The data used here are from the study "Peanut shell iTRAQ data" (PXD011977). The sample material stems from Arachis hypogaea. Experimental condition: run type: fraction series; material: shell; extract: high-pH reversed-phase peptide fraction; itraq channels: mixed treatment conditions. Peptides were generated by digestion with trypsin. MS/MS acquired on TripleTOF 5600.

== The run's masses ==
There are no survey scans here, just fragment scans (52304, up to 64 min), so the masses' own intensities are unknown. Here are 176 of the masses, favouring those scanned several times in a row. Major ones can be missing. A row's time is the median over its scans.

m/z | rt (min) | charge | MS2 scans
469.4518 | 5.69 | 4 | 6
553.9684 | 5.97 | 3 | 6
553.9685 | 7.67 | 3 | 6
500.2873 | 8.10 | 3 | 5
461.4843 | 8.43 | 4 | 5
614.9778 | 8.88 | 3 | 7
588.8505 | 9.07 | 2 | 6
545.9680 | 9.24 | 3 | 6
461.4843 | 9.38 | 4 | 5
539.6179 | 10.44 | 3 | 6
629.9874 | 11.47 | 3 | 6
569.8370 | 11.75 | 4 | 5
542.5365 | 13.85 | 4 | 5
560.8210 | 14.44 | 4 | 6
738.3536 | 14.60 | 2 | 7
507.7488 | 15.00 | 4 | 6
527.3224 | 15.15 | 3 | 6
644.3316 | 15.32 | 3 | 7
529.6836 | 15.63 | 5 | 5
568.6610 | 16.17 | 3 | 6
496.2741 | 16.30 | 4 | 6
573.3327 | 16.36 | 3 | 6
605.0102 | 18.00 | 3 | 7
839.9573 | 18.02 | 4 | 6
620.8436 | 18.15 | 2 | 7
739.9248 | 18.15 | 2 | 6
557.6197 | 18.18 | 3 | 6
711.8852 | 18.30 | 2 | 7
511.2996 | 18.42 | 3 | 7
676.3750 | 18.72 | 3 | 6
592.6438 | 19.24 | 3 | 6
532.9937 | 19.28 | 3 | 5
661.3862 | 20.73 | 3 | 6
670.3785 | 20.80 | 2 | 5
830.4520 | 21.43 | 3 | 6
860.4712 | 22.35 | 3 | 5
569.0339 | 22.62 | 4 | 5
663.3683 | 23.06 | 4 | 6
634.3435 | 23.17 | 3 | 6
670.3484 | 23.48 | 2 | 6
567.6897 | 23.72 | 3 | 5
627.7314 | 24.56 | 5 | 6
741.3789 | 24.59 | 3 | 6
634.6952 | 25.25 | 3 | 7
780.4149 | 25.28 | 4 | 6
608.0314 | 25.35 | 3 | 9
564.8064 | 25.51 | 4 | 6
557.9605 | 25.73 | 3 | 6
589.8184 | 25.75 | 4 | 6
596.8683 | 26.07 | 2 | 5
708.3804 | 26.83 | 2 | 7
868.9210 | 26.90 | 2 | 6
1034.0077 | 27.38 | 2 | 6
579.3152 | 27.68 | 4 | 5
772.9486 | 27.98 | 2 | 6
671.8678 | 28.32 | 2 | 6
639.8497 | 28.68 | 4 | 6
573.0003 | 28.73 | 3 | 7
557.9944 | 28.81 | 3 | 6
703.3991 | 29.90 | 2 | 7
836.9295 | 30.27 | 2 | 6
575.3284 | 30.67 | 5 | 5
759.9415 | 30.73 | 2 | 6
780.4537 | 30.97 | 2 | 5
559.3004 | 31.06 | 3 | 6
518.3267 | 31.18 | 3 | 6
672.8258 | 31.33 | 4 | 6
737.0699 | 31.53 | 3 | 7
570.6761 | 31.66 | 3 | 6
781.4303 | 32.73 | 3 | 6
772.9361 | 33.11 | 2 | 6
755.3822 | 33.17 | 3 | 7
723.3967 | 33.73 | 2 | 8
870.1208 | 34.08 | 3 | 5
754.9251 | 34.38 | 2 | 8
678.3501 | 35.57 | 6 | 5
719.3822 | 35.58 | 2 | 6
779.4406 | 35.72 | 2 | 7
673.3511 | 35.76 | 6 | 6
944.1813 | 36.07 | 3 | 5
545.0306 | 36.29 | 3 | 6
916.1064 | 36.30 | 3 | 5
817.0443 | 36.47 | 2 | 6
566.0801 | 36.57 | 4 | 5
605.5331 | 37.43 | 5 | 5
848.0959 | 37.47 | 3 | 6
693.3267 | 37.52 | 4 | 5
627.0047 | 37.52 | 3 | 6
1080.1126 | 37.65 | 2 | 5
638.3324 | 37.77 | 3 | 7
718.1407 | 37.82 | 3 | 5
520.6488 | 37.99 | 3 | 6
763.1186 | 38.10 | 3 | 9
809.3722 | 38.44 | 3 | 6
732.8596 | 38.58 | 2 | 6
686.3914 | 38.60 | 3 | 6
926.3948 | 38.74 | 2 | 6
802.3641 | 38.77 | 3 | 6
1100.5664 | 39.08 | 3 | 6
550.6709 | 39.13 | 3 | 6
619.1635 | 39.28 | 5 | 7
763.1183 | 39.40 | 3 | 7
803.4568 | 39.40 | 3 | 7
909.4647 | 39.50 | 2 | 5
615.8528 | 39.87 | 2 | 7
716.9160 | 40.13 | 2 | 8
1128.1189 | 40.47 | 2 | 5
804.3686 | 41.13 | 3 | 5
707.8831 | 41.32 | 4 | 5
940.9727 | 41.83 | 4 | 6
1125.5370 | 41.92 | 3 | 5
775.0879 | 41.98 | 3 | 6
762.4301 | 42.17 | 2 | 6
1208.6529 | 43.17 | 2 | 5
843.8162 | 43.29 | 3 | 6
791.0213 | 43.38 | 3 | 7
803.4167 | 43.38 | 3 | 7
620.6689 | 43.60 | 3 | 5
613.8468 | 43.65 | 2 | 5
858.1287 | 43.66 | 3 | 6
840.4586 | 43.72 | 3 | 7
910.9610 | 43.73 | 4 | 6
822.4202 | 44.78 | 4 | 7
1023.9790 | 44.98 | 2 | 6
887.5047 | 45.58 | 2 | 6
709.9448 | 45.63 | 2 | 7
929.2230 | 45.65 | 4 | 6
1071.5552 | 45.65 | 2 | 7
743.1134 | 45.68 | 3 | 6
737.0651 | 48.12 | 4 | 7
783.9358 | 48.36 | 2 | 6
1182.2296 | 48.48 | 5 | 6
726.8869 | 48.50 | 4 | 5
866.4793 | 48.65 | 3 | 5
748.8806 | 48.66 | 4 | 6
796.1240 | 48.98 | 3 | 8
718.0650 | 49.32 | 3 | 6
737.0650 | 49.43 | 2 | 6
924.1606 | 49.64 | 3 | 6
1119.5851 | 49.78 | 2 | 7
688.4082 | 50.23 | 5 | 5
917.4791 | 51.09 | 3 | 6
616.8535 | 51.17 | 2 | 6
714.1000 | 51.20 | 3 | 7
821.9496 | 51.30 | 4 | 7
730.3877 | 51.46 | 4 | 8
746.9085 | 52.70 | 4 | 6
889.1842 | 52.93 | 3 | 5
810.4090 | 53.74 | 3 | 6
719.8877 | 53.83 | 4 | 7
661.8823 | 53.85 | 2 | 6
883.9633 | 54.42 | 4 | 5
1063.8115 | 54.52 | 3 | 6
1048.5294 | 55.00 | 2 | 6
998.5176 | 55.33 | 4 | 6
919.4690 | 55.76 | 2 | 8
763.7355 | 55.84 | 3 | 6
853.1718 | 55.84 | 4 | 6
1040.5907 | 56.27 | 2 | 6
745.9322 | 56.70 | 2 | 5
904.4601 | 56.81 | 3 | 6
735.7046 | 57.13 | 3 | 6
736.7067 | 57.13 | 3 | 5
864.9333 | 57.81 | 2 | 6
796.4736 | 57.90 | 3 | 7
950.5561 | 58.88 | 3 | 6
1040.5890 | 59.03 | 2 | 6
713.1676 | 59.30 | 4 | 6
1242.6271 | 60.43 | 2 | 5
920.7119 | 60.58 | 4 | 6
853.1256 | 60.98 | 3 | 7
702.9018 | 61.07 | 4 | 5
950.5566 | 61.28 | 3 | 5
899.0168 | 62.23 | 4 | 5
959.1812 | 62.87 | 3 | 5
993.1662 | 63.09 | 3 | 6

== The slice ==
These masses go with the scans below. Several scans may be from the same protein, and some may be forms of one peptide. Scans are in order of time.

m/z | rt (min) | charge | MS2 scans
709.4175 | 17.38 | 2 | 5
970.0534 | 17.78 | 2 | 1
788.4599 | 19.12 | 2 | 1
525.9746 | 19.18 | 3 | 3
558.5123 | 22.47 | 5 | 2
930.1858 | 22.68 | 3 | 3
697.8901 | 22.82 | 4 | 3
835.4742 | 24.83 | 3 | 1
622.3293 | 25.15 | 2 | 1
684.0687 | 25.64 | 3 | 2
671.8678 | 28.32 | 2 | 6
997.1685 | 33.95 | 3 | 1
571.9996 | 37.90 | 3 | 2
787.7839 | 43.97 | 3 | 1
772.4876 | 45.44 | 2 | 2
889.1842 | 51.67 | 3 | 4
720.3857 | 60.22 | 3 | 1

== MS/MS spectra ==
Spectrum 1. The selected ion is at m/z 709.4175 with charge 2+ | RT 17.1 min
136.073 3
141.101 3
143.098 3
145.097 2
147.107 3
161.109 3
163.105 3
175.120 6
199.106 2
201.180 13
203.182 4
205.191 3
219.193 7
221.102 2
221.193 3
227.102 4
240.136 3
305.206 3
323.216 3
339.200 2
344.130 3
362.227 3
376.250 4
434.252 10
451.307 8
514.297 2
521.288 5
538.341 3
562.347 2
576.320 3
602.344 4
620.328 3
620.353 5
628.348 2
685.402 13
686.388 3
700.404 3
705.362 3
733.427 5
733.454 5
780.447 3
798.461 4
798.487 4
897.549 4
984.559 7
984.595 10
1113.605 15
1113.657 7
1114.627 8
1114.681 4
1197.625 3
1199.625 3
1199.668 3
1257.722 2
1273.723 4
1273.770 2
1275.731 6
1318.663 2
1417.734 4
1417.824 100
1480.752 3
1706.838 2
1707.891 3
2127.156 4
Call: [iTRAQ8plex]-ESVLPAAVTAR (very high)
Explained peaks: {"175.120": "y1", "685.402": "y7", "798.487": "y8", "897.549": "y9", "984.595": "y10", "434.252": "b1", "521.288": "b2", "620.353": "b3", "733.427": "b4", "602.344": "b3-H2O", "700.404": "precursor-H2O 2+"}

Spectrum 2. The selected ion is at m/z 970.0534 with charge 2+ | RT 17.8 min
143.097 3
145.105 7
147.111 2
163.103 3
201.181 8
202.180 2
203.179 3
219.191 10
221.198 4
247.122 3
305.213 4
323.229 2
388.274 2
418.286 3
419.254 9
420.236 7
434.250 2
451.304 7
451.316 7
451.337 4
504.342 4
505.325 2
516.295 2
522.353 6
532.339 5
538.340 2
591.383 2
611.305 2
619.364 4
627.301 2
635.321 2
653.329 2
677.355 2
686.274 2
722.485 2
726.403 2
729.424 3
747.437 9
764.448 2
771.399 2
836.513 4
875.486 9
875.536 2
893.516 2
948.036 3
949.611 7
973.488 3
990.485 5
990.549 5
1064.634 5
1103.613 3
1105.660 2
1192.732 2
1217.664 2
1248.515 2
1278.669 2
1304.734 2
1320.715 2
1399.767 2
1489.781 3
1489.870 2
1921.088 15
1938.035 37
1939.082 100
Call: [iTRAQ8plex]-NLSQQN[Deamidated]LNSLAK[iTRAQ8plex] (very high)
Explained peaks: {"451.316": "y1", "522.353": "y2", "722.485": "y4", "836.513": "y5", "949.611": "y6", "1064.634": "y7", "419.254": "b1", "532.339": "b2", "619.364": "b3", "747.437": "b4", "875.486": "b5", "1103.613": "b7", "1217.664": "b8", "505.325": "y2-NH3", "729.424": "b4-H2O", "973.488": "b6-NH3", "1399.767": "b10-H2O", "504.342": "a2", "591.383": "a3", "305.213": "cleaved tag"}

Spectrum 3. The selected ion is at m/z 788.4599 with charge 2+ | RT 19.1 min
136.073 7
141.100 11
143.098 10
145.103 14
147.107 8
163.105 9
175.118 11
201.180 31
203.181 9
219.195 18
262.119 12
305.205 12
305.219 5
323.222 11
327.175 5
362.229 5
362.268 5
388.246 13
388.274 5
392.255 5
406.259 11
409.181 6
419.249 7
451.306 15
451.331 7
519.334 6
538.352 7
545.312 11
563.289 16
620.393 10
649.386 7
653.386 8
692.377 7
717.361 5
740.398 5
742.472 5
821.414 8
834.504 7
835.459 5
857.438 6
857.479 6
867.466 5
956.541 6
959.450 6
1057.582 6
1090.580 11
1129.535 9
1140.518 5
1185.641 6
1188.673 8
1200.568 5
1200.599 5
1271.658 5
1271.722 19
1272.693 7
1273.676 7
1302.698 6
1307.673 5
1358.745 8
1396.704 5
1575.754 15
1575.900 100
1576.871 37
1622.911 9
Call: [iTRAQ8plex]-TLTVN[Deamidated]GFSK[iTRAQ8plex] (moderate)
Explained peaks: {"538.352": "y2", "857.479": "y5", "956.541": "y6", "1057.582": "y7", "406.259": "b1", "519.334": "b2", "620.393": "b3", "834.504": "b5"}

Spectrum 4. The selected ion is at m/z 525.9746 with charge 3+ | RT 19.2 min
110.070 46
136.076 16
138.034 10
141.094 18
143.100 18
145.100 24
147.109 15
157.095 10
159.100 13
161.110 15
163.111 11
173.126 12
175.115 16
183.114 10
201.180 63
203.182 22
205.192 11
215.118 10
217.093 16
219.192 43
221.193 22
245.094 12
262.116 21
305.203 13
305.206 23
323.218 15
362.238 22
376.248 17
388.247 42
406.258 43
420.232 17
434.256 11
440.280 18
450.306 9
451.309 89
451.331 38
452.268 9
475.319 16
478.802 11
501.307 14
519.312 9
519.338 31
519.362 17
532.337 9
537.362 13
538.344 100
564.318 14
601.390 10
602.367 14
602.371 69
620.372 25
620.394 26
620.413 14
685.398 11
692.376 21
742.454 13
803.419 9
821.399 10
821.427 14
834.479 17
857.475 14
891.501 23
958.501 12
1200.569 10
Call: [iTRAQ8plex]-TLTVN[Deamidated]GFSK[iTRAQ8plex] (very high)
Explained peaks: {"451.309": "y1", "538.344": "y2", "742.454": "y4", "857.475": "y5", "406.258": "b1", "519.338": "b2", "620.394": "b3", "834.479": "b5", "891.501": "b6", "420.232": "y5-H2O 2+", "602.371": "b3-H2O"}

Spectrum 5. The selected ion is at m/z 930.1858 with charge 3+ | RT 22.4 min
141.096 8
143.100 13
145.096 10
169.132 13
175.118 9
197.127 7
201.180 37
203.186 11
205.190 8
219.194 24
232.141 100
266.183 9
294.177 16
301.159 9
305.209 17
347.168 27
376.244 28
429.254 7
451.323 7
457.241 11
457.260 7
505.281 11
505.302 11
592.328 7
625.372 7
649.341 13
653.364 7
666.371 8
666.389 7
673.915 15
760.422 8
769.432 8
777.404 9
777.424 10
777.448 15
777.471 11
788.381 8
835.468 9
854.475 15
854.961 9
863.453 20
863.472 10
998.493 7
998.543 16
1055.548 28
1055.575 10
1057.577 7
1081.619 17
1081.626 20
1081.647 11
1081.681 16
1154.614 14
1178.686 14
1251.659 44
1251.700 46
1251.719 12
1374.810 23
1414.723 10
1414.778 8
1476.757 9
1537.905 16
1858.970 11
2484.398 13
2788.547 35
Call: [iTRAQ8plex]-AESGK[iTRAQ8plex]PPVYPVGPLVNVEN[Deamidated]GR (very high)
Explained peaks: {"175.118": "y1", "232.141": "y2", "347.168": "y3", "788.381": "y7", "998.543": "y9", "1055.548": "y10", "1154.614": "y11", "1251.659": "y12", "1414.723": "y13", "376.244": "b1", "505.302": "b2", "592.328": "b3", "649.341": "b4", "1081.647": "b5", "1178.686": "b6", "1374.810": "b8", "1537.905": "b9", "769.432": "b9 2+", "2788.547": "precursor", "457.241": "int. PPVY", "653.364": "int. PPVYPV", "305.209": "cleaved tag"}

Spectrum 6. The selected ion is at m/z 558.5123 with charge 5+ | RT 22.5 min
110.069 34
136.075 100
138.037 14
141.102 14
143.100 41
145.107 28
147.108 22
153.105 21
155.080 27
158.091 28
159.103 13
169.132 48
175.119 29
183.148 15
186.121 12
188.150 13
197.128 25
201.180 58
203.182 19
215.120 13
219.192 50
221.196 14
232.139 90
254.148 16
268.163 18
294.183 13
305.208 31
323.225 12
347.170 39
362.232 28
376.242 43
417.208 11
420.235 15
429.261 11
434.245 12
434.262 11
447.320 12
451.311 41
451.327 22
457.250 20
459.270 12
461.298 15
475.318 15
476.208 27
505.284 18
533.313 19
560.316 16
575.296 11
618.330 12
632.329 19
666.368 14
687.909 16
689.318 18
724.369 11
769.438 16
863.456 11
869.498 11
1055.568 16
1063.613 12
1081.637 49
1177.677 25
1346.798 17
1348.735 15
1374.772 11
Same neutral mass as scan 5, at another charge and at about the same time. Recurring here: that scan's b1, b5, b9 2+, y1, y2 and y3.
Call: [iTRAQ8plex]-AESGK[iTRAQ8plex]PPVYPVGPLVNVEN[Deamidated]GR (very high)
Explained peaks: {"175.119": "y1", "232.139": "y2", "347.170": "y3", "476.208": "y4", "689.318": "y6", "376.242": "b1", "505.284": "b2", "1081.637": "b5", "687.909": "b8 2+", "769.438": "b9 2+", "158.091": "y1-NH3", "1063.613": "b5-H2O", "254.148": "int. PVG", "268.163": "int. GPL", "417.208": "int. YPVG", "136.075": "imm(Y)"}

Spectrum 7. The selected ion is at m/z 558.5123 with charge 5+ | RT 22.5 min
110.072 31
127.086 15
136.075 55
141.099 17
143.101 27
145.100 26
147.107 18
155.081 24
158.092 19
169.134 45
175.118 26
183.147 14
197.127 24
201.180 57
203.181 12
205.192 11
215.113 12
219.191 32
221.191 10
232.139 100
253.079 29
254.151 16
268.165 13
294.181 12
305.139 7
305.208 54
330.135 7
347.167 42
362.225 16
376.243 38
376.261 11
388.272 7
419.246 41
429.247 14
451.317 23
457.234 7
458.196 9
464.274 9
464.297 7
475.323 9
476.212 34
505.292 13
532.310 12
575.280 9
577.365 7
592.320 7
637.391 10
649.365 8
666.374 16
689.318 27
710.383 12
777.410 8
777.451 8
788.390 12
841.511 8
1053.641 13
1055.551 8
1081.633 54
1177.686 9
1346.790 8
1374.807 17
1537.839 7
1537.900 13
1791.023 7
Same precursor as scan 6 and at about the same time. The peaks in common include scan 6's b1, b2, b5, y1, y2, y3, y4 and y6.
Call: [iTRAQ8plex]-AESGK[iTRAQ8plex]PPVYPVGPLVNVEN[Deamidated]GR (very high)
Explained peaks: {"175.118": "y1", "232.139": "y2", "347.167": "y3", "476.212": "y4", "575.280": "y5", "689.318": "y6", "788.390": "y7", "1055.551": "y10", "376.243": "b1", "505.292": "b2", "592.320": "b3", "1081.633": "b5", "1374.807": "b8", "1537.900": "b9", "1791.023": "b12", "158.092": "y1-NH3", "215.113": "y2-NH3", "330.135": "y3-NH3", "458.196": "y4-H2O", "127.086": "int. GP-CO", "155.081": "int. GP", "169.134": "int. PV-CO", "197.127": "int. PV", "254.151": "int. PVG", "268.165": "int. GPL", "294.181": "int. PPV", "136.075": "imm(Y)"}

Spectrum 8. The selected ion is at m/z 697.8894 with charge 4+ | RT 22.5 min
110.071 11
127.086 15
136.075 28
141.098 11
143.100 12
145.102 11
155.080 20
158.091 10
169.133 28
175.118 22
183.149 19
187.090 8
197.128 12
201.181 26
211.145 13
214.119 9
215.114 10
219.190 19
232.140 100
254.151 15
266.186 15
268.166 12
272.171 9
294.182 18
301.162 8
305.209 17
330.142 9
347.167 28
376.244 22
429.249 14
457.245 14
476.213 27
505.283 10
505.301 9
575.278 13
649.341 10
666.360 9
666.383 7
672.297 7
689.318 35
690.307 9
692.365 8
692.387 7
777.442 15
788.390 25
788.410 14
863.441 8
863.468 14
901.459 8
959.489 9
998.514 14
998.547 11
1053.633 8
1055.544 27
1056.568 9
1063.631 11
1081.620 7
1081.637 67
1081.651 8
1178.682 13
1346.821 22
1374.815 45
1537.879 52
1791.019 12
Same neutral mass as scan 6, in a different charge state and at about the same time. Shared peaks include scan 6's b1, b5, y1, y2, y3, y4 and y6.
Call: [iTRAQ8plex]-AESGK[iTRAQ8plex]PPVYPVGPLVNVEN[Deamidated]GR (very high)
Explained peaks: {"175.118": "y1", "232.140": "y2", "347.167": "y3", "476.213": "y4", "575.278": "y5", "689.318": "y6", "788.390": "y7", "901.459": "y8", "998.514": "y9", "1055.544": "y10", "376.244": "b1", "505.301": "b2", "649.341": "b4", "1081.651": "b5", "1178.682": "b6", "1374.815": "b8", "1537.879": "b9", "1791.019": "b12", "158.091": "y1-NH3", "215.114": "y2-NH3", "330.142": "y3-NH3", "672.297": "y6-NH3", "1063.631": "b5-H2O", "1346.821": "a8", "127.086": "int. GP-CO", "155.080": "int. GP", "169.133": "int. PV-CO", "183.149": "int. PL-CO", "197.128": "int. PV", "211.145": "int. PL", "214.119": "int. VN", "254.151": "int. PVG", "268.166": "int. GPL", "294.182": "int. PPV", "457.245": "int. PPVY", "136.075": "imm(Y)", "305.209": "cleaved tag"}

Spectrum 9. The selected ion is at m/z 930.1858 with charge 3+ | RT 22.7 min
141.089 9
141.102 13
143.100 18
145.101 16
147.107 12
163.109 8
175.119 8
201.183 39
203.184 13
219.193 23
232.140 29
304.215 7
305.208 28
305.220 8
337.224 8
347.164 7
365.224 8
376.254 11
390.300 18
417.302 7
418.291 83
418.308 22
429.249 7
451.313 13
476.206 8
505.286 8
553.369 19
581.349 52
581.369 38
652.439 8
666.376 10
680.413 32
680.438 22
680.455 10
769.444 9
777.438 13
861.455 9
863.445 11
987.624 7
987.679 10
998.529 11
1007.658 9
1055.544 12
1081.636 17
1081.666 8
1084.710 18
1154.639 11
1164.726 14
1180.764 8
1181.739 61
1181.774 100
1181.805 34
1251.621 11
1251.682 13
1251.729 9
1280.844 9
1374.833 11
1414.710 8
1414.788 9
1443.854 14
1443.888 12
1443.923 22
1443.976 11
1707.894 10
The same precursor as scan 5 and at about the same time. The peaks in common include scan 5's y1, y2, y3, y9, y10, y11, y12 and y13.
Call: [iTRAQ8plex]-AESGK[iTRAQ8plex]PPVYPVGPLVNVEN[Deamidated]GR (very high)
Explained peaks: {"175.119": "y1", "232.140": "y2", "347.164": "y3", "476.206": "y4", "998.529": "y9", "1055.544": "y10", "1154.639": "y11", "1251.682": "y12", "1414.710": "y13", "1707.894": "y16", "376.254": "b1", "505.286": "b2", "1081.636": "b5", "1374.833": "b8", "769.444": "b9 2+", "581.349": "b6-NH3 2+"}

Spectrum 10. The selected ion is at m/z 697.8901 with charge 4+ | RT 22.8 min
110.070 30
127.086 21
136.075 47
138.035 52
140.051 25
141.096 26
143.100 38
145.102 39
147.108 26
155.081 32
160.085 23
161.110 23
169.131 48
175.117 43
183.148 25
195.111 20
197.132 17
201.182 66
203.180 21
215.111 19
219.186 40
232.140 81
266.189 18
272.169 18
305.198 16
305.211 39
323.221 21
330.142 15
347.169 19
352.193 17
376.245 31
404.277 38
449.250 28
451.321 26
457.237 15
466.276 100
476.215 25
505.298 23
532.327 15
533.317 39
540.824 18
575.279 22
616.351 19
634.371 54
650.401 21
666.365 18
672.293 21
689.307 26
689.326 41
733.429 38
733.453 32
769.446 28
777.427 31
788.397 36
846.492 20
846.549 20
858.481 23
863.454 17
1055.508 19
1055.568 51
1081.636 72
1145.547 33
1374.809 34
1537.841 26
Same precursor as scan 8 and at about the same time. Recurring here: that scan's y1, y2, y3, y4, y5, y6, y7 and y10.
Call: [iTRAQ8plex]-AESGK[iTRAQ8plex]PPVYPVGPLVNVEN[Deamidated]GR (very high)
Explained peaks: {"175.117": "y1", "232.140": "y2", "347.169": "y3", "476.215": "y4", "575.279": "y5", "689.326": "y6", "788.397": "y7", "1055.568": "y10", "376.245": "b1", "505.298": "b2", "1081.636": "b5", "1374.809": "b8", "769.446": "b9 2+", "215.111": "y2-NH3", "330.142": "y3-NH3", "672.293": "y6-NH3", "532.327": "b5-H2O 2+", "136.075": "imm(Y)", "305.211": "cleaved tag"}

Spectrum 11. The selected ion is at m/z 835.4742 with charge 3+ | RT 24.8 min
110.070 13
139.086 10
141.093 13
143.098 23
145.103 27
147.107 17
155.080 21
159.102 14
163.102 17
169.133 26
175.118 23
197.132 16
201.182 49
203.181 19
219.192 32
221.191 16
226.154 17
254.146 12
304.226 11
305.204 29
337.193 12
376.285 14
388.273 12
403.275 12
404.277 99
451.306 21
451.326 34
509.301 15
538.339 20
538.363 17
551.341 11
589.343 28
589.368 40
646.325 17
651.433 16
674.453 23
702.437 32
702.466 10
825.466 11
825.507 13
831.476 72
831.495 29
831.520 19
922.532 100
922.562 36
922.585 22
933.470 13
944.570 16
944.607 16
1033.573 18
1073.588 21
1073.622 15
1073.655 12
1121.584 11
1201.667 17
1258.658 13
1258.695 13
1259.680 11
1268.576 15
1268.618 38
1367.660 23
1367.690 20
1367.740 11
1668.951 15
Call: [iTRAQ8plex]-VANIELEQGPVQPSSLSK[iTRAQ8plex] (very high)
Explained peaks: {"451.326": "y1", "651.433": "y3", "825.507": "y5", "922.562": "y6", "404.277": "b1", "589.368": "b3", "702.437": "b4", "831.495": "b5", "944.570": "b6", "1073.622": "b7", "1201.667": "b8", "1258.695": "b9", "1033.573": "y7-NH3", "376.285": "a1", "674.453": "a4"}

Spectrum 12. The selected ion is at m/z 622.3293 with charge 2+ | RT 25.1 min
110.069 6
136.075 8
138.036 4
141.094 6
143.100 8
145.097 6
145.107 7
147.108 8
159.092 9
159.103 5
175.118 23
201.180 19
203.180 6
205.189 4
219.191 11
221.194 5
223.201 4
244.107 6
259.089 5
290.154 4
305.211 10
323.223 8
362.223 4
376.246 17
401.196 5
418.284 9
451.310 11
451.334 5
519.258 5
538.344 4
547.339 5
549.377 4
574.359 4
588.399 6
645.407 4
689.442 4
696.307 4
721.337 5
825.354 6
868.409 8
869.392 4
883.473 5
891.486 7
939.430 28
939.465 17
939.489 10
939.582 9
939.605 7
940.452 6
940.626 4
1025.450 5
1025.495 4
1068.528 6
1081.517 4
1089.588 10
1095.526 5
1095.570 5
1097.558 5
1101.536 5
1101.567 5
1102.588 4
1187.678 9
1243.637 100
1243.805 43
Call: [iTRAQ8plex]-AFAMTGWR (high)
Explained peaks: {"175.118": "y1", "519.258": "y4", "721.337": "y6", "868.409": "y7", "376.246": "b1", "883.473": "b6", "401.196": "y3-NH3", "159.092": "imm(W)", "305.211": "cleaved tag"}

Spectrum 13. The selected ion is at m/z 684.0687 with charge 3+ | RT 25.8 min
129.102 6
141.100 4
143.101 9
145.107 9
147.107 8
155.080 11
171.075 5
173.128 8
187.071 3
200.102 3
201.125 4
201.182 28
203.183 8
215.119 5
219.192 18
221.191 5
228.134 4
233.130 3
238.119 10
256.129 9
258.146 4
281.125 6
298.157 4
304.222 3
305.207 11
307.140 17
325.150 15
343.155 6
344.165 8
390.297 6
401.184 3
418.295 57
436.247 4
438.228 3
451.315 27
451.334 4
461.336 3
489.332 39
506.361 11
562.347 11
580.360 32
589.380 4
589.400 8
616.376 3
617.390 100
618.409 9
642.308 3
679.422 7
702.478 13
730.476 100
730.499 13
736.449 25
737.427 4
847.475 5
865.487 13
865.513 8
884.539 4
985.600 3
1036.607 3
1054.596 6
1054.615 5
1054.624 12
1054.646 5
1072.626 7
Call: [iTRAQ8plex]-LAQLPGTSIEGVEK[iTRAQ8plex] (very high)
Explained peaks: {"451.315": "y1", "580.360": "y2", "679.422": "y3", "736.449": "y4", "865.487": "y5", "418.295": "b1", "489.332": "b2", "617.390": "b3", "730.476": "b4", "884.539": "b6", "985.600": "b7", "1072.626": "b8", "562.347": "y2-H2O", "847.475": "y5-H2O", "1054.624": "b8-H2O", "390.297": "a1", "461.336": "a2", "589.400": "a3", "702.478": "a4", "155.080": "int. PG", "187.071": "int. EG", "200.102": "int. AQ", "238.119": "int. PGT-H2O", "256.129": "int. PGT"}

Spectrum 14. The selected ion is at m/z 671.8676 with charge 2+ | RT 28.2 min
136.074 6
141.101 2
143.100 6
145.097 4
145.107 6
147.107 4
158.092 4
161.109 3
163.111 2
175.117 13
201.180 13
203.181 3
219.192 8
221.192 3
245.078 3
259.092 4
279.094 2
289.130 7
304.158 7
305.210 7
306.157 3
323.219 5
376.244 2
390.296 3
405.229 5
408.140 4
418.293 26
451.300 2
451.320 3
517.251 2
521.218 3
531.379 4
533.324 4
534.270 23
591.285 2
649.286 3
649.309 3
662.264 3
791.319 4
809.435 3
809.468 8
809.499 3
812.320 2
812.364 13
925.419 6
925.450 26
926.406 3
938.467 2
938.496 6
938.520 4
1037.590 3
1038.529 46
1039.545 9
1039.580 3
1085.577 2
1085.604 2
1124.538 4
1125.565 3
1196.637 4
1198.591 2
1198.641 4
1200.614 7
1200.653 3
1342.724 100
Call: [iTRAQ8plex]-ILYDEVMR (very high)
Explained peaks: {"175.117": "y1", "306.157": "y2", "405.229": "y3", "534.270": "y4", "649.286": "y5", "812.364": "y6", "925.450": "y7", "418.293": "b1", "531.379": "b2", "809.468": "b4", "938.520": "b5", "1037.590": "b6", "158.092": "y1-NH3", "289.130": "y2-NH3", "517.251": "y4-NH3", "390.296": "a1", "1342.724": "precursor", "408.140": "int. YDE", "136.074": "imm(Y)", "305.210": "cleaved tag"}

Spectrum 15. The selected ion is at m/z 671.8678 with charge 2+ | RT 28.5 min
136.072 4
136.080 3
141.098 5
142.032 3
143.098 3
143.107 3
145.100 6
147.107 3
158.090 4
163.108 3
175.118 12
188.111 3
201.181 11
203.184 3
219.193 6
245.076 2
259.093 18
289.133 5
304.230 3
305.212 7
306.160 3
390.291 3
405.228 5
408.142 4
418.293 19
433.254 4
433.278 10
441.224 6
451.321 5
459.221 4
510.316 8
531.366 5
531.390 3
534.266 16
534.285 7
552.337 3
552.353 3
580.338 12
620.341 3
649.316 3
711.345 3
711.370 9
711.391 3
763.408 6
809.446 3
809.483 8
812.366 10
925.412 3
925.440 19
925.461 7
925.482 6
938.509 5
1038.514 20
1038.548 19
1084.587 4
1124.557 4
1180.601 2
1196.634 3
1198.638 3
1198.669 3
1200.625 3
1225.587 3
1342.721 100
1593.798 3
Same precursor as scan 14 and at about the same time. Recurring here: scan 14's b4, b5, y1, y2, y3, y4, y6 and y7.
Call: [iTRAQ8plex]-ILYDEVMR (very high)
Explained peaks: {"175.118": "y1", "306.160": "y2", "405.228": "y3", "534.266": "y4", "812.366": "y6", "925.440": "y7", "418.293": "b1", "531.390": "b2", "809.483": "b4", "938.509": "b5", "158.090": "y1-NH3", "289.133": "y2-NH3", "408.142": "int. YDE", "305.212": "cleaved tag"}

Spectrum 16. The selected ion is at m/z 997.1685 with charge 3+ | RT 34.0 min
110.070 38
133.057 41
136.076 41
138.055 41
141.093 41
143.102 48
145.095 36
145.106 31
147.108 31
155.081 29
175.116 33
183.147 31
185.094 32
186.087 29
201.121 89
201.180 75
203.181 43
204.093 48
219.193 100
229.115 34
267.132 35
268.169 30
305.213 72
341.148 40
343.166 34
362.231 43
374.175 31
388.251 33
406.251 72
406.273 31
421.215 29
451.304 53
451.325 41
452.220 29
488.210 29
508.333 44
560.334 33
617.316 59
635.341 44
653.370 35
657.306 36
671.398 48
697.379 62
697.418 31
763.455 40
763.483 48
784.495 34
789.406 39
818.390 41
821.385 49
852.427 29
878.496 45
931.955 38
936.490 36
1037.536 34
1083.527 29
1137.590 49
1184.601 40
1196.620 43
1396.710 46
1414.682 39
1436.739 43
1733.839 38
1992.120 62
Call: [iTRAQ8plex]-TPGHPENFETYGVEVTTGPLGQGIAN (low)
Explained peaks: {"560.334": "b3", "1037.536": "b7", "1184.601": "b8", "1414.682": "b10", "1733.839": "b13", "931.955": "b14 2+", "186.087": "y2-H2O", "110.070": "imm(H)", "136.076": "imm(Y)", "305.213": "cleaved tag"}

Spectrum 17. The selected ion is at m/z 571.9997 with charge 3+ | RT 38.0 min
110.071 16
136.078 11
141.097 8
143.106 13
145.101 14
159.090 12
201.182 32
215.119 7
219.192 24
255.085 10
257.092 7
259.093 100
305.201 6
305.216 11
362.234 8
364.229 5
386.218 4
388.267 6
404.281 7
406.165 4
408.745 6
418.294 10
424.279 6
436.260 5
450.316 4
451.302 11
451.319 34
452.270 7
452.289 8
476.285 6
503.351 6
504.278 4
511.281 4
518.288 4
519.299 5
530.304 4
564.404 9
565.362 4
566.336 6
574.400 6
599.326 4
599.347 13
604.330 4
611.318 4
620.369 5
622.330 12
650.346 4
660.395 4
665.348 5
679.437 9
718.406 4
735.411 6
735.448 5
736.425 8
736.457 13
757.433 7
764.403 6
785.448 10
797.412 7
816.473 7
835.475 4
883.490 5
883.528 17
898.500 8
Call: [iTRAQ8plex]-FFWIHLDK[iTRAQ8plex] (very high)
Explained peaks: {"451.319": "y1", "566.336": "y2", "679.437": "y3", "816.473": "y4", "408.745": "y4 2+", "452.289": "b1", "599.347": "b2", "898.500": "b4", "518.288": "b5 2+", "424.279": "a1", "757.433": "a3", "110.071": "imm(H)", "159.090": "imm(W)"}

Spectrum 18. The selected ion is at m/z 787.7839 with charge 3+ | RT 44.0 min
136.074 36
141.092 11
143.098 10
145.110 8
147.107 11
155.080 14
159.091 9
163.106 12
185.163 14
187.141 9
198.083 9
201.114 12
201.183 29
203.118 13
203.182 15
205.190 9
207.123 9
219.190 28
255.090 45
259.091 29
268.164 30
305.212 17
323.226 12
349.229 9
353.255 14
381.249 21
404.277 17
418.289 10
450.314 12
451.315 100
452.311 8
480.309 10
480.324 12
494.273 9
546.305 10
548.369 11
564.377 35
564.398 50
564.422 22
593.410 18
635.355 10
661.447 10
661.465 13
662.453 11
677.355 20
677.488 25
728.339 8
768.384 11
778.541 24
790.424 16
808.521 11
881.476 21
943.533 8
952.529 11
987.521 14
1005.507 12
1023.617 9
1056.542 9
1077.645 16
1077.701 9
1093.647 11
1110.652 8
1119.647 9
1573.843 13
Call: VLPGLIGGSADLASSNMTLLK[iTRAQ8plex] (low) or VLPGLLGGSADLASSNMTLLK[iTRAQ8plex] (low)
Leucine and isoleucine cannot be told apart here.
Explained peaks for the leading candidate: {"451.315": "y1", "564.398": "y2", "677.488": "y3", "778.541": "y4", "1023.617": "y6", "1110.652": "y7", "480.324": "b5", "593.410": "b6", "1093.647": "b12", "349.229": "b4-H2O", "185.163": "a2", "268.164": "int. LPG", "381.249": "int. LPGL", "305.212": "cleaved tag"}

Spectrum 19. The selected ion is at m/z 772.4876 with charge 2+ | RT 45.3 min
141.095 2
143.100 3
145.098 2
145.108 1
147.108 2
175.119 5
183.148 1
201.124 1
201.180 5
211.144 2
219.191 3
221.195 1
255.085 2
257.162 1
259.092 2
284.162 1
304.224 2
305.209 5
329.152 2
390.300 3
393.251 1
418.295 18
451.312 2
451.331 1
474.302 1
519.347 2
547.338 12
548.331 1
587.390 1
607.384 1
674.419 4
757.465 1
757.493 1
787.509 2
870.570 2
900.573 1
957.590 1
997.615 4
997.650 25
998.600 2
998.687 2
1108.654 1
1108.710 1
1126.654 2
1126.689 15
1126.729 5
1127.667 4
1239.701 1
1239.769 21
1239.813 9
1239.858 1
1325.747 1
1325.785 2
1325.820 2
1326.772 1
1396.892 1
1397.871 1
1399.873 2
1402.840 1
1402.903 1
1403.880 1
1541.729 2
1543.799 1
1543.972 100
Call: [iTRAQ8plex]-IEPLISLTVVR (very high)
Explained peaks: {"175.119": "y1", "474.302": "y4", "587.390": "y5", "674.419": "y6", "787.509": "y7", "900.573": "y8", "997.650": "y9", "1126.689": "y10", "418.295": "b1", "547.338": "b2", "757.465": "b4", "870.570": "b5", "957.590": "b6", "257.162": "y2-NH3", "1108.654": "y10-H2O", "390.300": "a1", "519.347": "a2", "1543.972": "precursor"}

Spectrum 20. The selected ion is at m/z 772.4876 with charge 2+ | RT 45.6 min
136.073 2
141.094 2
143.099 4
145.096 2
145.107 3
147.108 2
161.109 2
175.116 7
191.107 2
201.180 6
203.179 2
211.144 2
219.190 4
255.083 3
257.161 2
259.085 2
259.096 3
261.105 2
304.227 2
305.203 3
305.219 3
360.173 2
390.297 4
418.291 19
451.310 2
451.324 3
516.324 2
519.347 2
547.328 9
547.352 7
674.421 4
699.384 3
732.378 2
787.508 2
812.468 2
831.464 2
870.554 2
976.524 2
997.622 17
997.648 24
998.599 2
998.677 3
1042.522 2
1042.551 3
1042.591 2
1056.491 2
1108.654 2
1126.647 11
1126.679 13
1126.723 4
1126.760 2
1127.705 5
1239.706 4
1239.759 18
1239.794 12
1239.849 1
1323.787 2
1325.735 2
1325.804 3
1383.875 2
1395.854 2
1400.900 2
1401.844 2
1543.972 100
The same precursor as scan 19 and at about the same time. The peaks in common include that scan's b1, b5, y1, y6, y7, y9 and y10.
Call: [iTRAQ8plex]-IEPLISLTVVR (very high)
Explained peaks: {"175.116": "y1", "674.421": "y6", "787.508": "y7", "997.648": "y9", "1126.679": "y10", "418.291": "b1", "870.554": "b5", "257.161": "y2-NH3", "1108.654": "y10-H2O", "390.297": "a1", "519.347": "a2", "1543.972": "precursor"}

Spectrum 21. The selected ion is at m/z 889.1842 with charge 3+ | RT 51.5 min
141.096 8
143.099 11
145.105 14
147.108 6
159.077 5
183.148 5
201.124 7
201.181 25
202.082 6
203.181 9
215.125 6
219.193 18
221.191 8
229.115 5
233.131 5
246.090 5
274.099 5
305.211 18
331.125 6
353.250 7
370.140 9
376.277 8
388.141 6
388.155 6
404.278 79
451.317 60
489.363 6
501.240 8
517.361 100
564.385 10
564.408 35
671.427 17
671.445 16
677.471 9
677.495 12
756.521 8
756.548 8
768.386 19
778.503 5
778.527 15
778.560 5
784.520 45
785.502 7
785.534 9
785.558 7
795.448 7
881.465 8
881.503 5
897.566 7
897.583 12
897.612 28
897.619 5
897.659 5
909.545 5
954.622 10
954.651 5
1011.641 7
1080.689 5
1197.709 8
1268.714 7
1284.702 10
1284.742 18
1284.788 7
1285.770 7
Call: [iTRAQ8plex]-VLPGLIGGSADLASSNMTLLK[iTRAQ8plex] (low) or [iTRAQ8plex]-VLPGLLGGSADLASSNMTLLK[iTRAQ8plex] (low)
Leucine and isoleucine cannot be told apart here.
Explained peaks for the leading candidate: {"451.317": "y1", "564.408": "y2", "677.495": "y3", "778.527": "y4", "1268.714": "y9", "404.278": "b1", "517.361": "b2", "671.445": "b4", "784.520": "b5", "897.612": "b6", "954.622": "b7", "1011.641": "b8", "1284.742": "b11", "1080.689": "b9-H2O", "489.363": "a2", "756.521": "a5", "159.077": "int. SA", "202.082": "int. SN", "246.090": "int. NM", "331.125": "int. GSAD", "305.211": "cleaved tag"}

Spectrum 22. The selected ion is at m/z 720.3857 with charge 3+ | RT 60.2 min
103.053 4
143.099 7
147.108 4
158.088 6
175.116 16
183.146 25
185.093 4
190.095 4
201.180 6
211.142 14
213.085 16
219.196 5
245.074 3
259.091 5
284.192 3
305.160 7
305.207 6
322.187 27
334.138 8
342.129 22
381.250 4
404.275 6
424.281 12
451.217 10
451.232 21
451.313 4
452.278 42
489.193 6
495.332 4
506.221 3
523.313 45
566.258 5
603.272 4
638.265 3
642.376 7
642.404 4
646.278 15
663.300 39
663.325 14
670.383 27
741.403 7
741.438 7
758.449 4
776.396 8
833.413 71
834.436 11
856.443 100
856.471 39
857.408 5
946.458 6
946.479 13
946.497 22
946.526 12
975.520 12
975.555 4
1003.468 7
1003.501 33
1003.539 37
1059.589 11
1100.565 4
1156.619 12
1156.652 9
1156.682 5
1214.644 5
Call: [iTRAQ8plex]-FAFADFPLLGLPDEFR (very high)
Explained peaks: {"175.116": "y1", "322.187": "y2", "451.232": "y3", "566.258": "y4", "663.300": "y5", "776.396": "y6", "833.413": "y7", "946.497": "y8", "1059.589": "y9", "1156.652": "y10", "452.278": "b1", "523.313": "b2", "670.383": "b3", "741.438": "b4", "856.443": "b5", "1003.501": "b6", "1100.565": "b7", "305.160": "y2-NH3", "646.278": "y5-NH3", "424.281": "a1", "495.332": "a2", "642.404": "a3", "975.520": "a6", "185.093": "int. PD-CO", "211.142": "int. PL", "213.085": "int. PD", "334.138": "int. FAD", "342.129": "int. PDE", "381.250": "int. PLLG"}

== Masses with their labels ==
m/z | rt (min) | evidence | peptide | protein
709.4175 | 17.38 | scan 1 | [iTRAQ8plex]-ESVLPAAVTAR | transketolase (A0A444XUY6)
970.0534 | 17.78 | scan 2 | [iTRAQ8plex]-NLSQQN[Deamidated]LNSLAK[iTRAQ8plex] | transketolase (A0A444XUY6)
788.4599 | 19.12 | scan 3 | [iTRAQ8plex]-TLTVN[Deamidated]GFSK[iTRAQ8plex] (uncertain) | Bifunctional aspartate aminotransferase and glutamate/aspartate-prephenate aminotransferase (A0A444ZXS5), if the peptide is right
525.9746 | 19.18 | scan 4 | [iTRAQ8plex]-TLTVN[Deamidated]GFSK[iTRAQ8plex] | Bifunctional aspartate aminotransferase and glutamate/aspartate-prephenate aminotransferase (A0A444ZXS5)
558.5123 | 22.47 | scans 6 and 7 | [iTRAQ8plex]-AESGK[iTRAQ8plex]PPVYPVGPLVNVEN[Deamidated]GR | Glycosyltransferase (A0A445EHW0)
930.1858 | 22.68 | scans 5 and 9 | [iTRAQ8plex]-AESGK[iTRAQ8plex]PPVYPVGPLVNVEN[Deamidated]GR | Glycosyltransferase (A0A445EHW0)
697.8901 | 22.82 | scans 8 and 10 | [iTRAQ8plex]-AESGK[iTRAQ8plex]PPVYPVGPLVNVEN[Deamidated]GR | Glycosyltransferase (A0A445EHW0)
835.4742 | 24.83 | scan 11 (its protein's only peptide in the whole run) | [iTRAQ8plex]-VANIELEQGPVQPSSLSK[iTRAQ8plex] | BAT2 N-terminal domain-containing protein (A0A445EQD9) (rests on one peptide)
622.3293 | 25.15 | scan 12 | [iTRAQ8plex]-AFAMTGWR | Bifunctional aspartate aminotransferase and glutamate/aspartate-prephenate aminotransferase (A0A444ZXS5)
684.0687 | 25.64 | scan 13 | [iTRAQ8plex]-LAQLPGTSIEGVEK[iTRAQ8plex] | transketolase (A0A444XUY6)
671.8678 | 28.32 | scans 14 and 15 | [iTRAQ8plex]-ILYDEVMR | transketolase (A0A444XUY6)
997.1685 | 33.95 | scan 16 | [iTRAQ8plex]-TPGHPENFETYGVEVTTGPLGQGIAN (uncertain) | transketolase (A0A444XUY6), if the peptide is right
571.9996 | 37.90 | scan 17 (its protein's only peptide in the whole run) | [iTRAQ8plex]-FFWIHLDK[iTRAQ8plex] | 4-(cytidine 5'-diphospho)-2-C-methyl-D-erythritol kinase (A0A445BS37) (rests on one peptide)
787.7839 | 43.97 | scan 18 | VLPGLIGGSADLASSNMTLLK[iTRAQ8plex] (I or L uncertain) | transketolase (A0A444XUY6)
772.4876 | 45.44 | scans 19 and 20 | [iTRAQ8plex]-IEPLISLTVVR | Glycosyltransferase (A0A445EHW0)
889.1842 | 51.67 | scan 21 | [iTRAQ8plex]-VLPGLIGGSADLASSNMTLLK[iTRAQ8plex] (I or L uncertain) | transketolase (A0A444XUY6)
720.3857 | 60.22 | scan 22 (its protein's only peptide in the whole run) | [iTRAQ8plex]-FAFADFPLLGLPDEFR | Starch synthase, chloroplastic/amyloplastic (A0A6B9VB09) (rests on one peptide)

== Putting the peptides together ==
- Scans 1, 2, 13, 14, 15, 18 and 21: 5 peptides of transketolase (Ahy_B09g099515, A0A444XUY6). These scans cover residues 136-143, 455-487, 621-634 and 696-706 of its 761 residues. Scan 16 may belong here too.
- Scans 4 and 12: 2 peptides of Bifunctional aspartate aminotransferase and glutamate/aspartate-prephenate aminotransferase (Ahy_B03g063441, A0A444ZXS5). These scans cover residues 243-259 of its 420 residues. Scan 3 may belong here too.
- Scans 5, 6, 7, 8, 9, 10, 19 and 20: 2 peptides of Glycosyltransferase (Ahy_A02g009745, A0A445EHW0). These scans cover residues 89-99 and 236-256 of its 480 residues.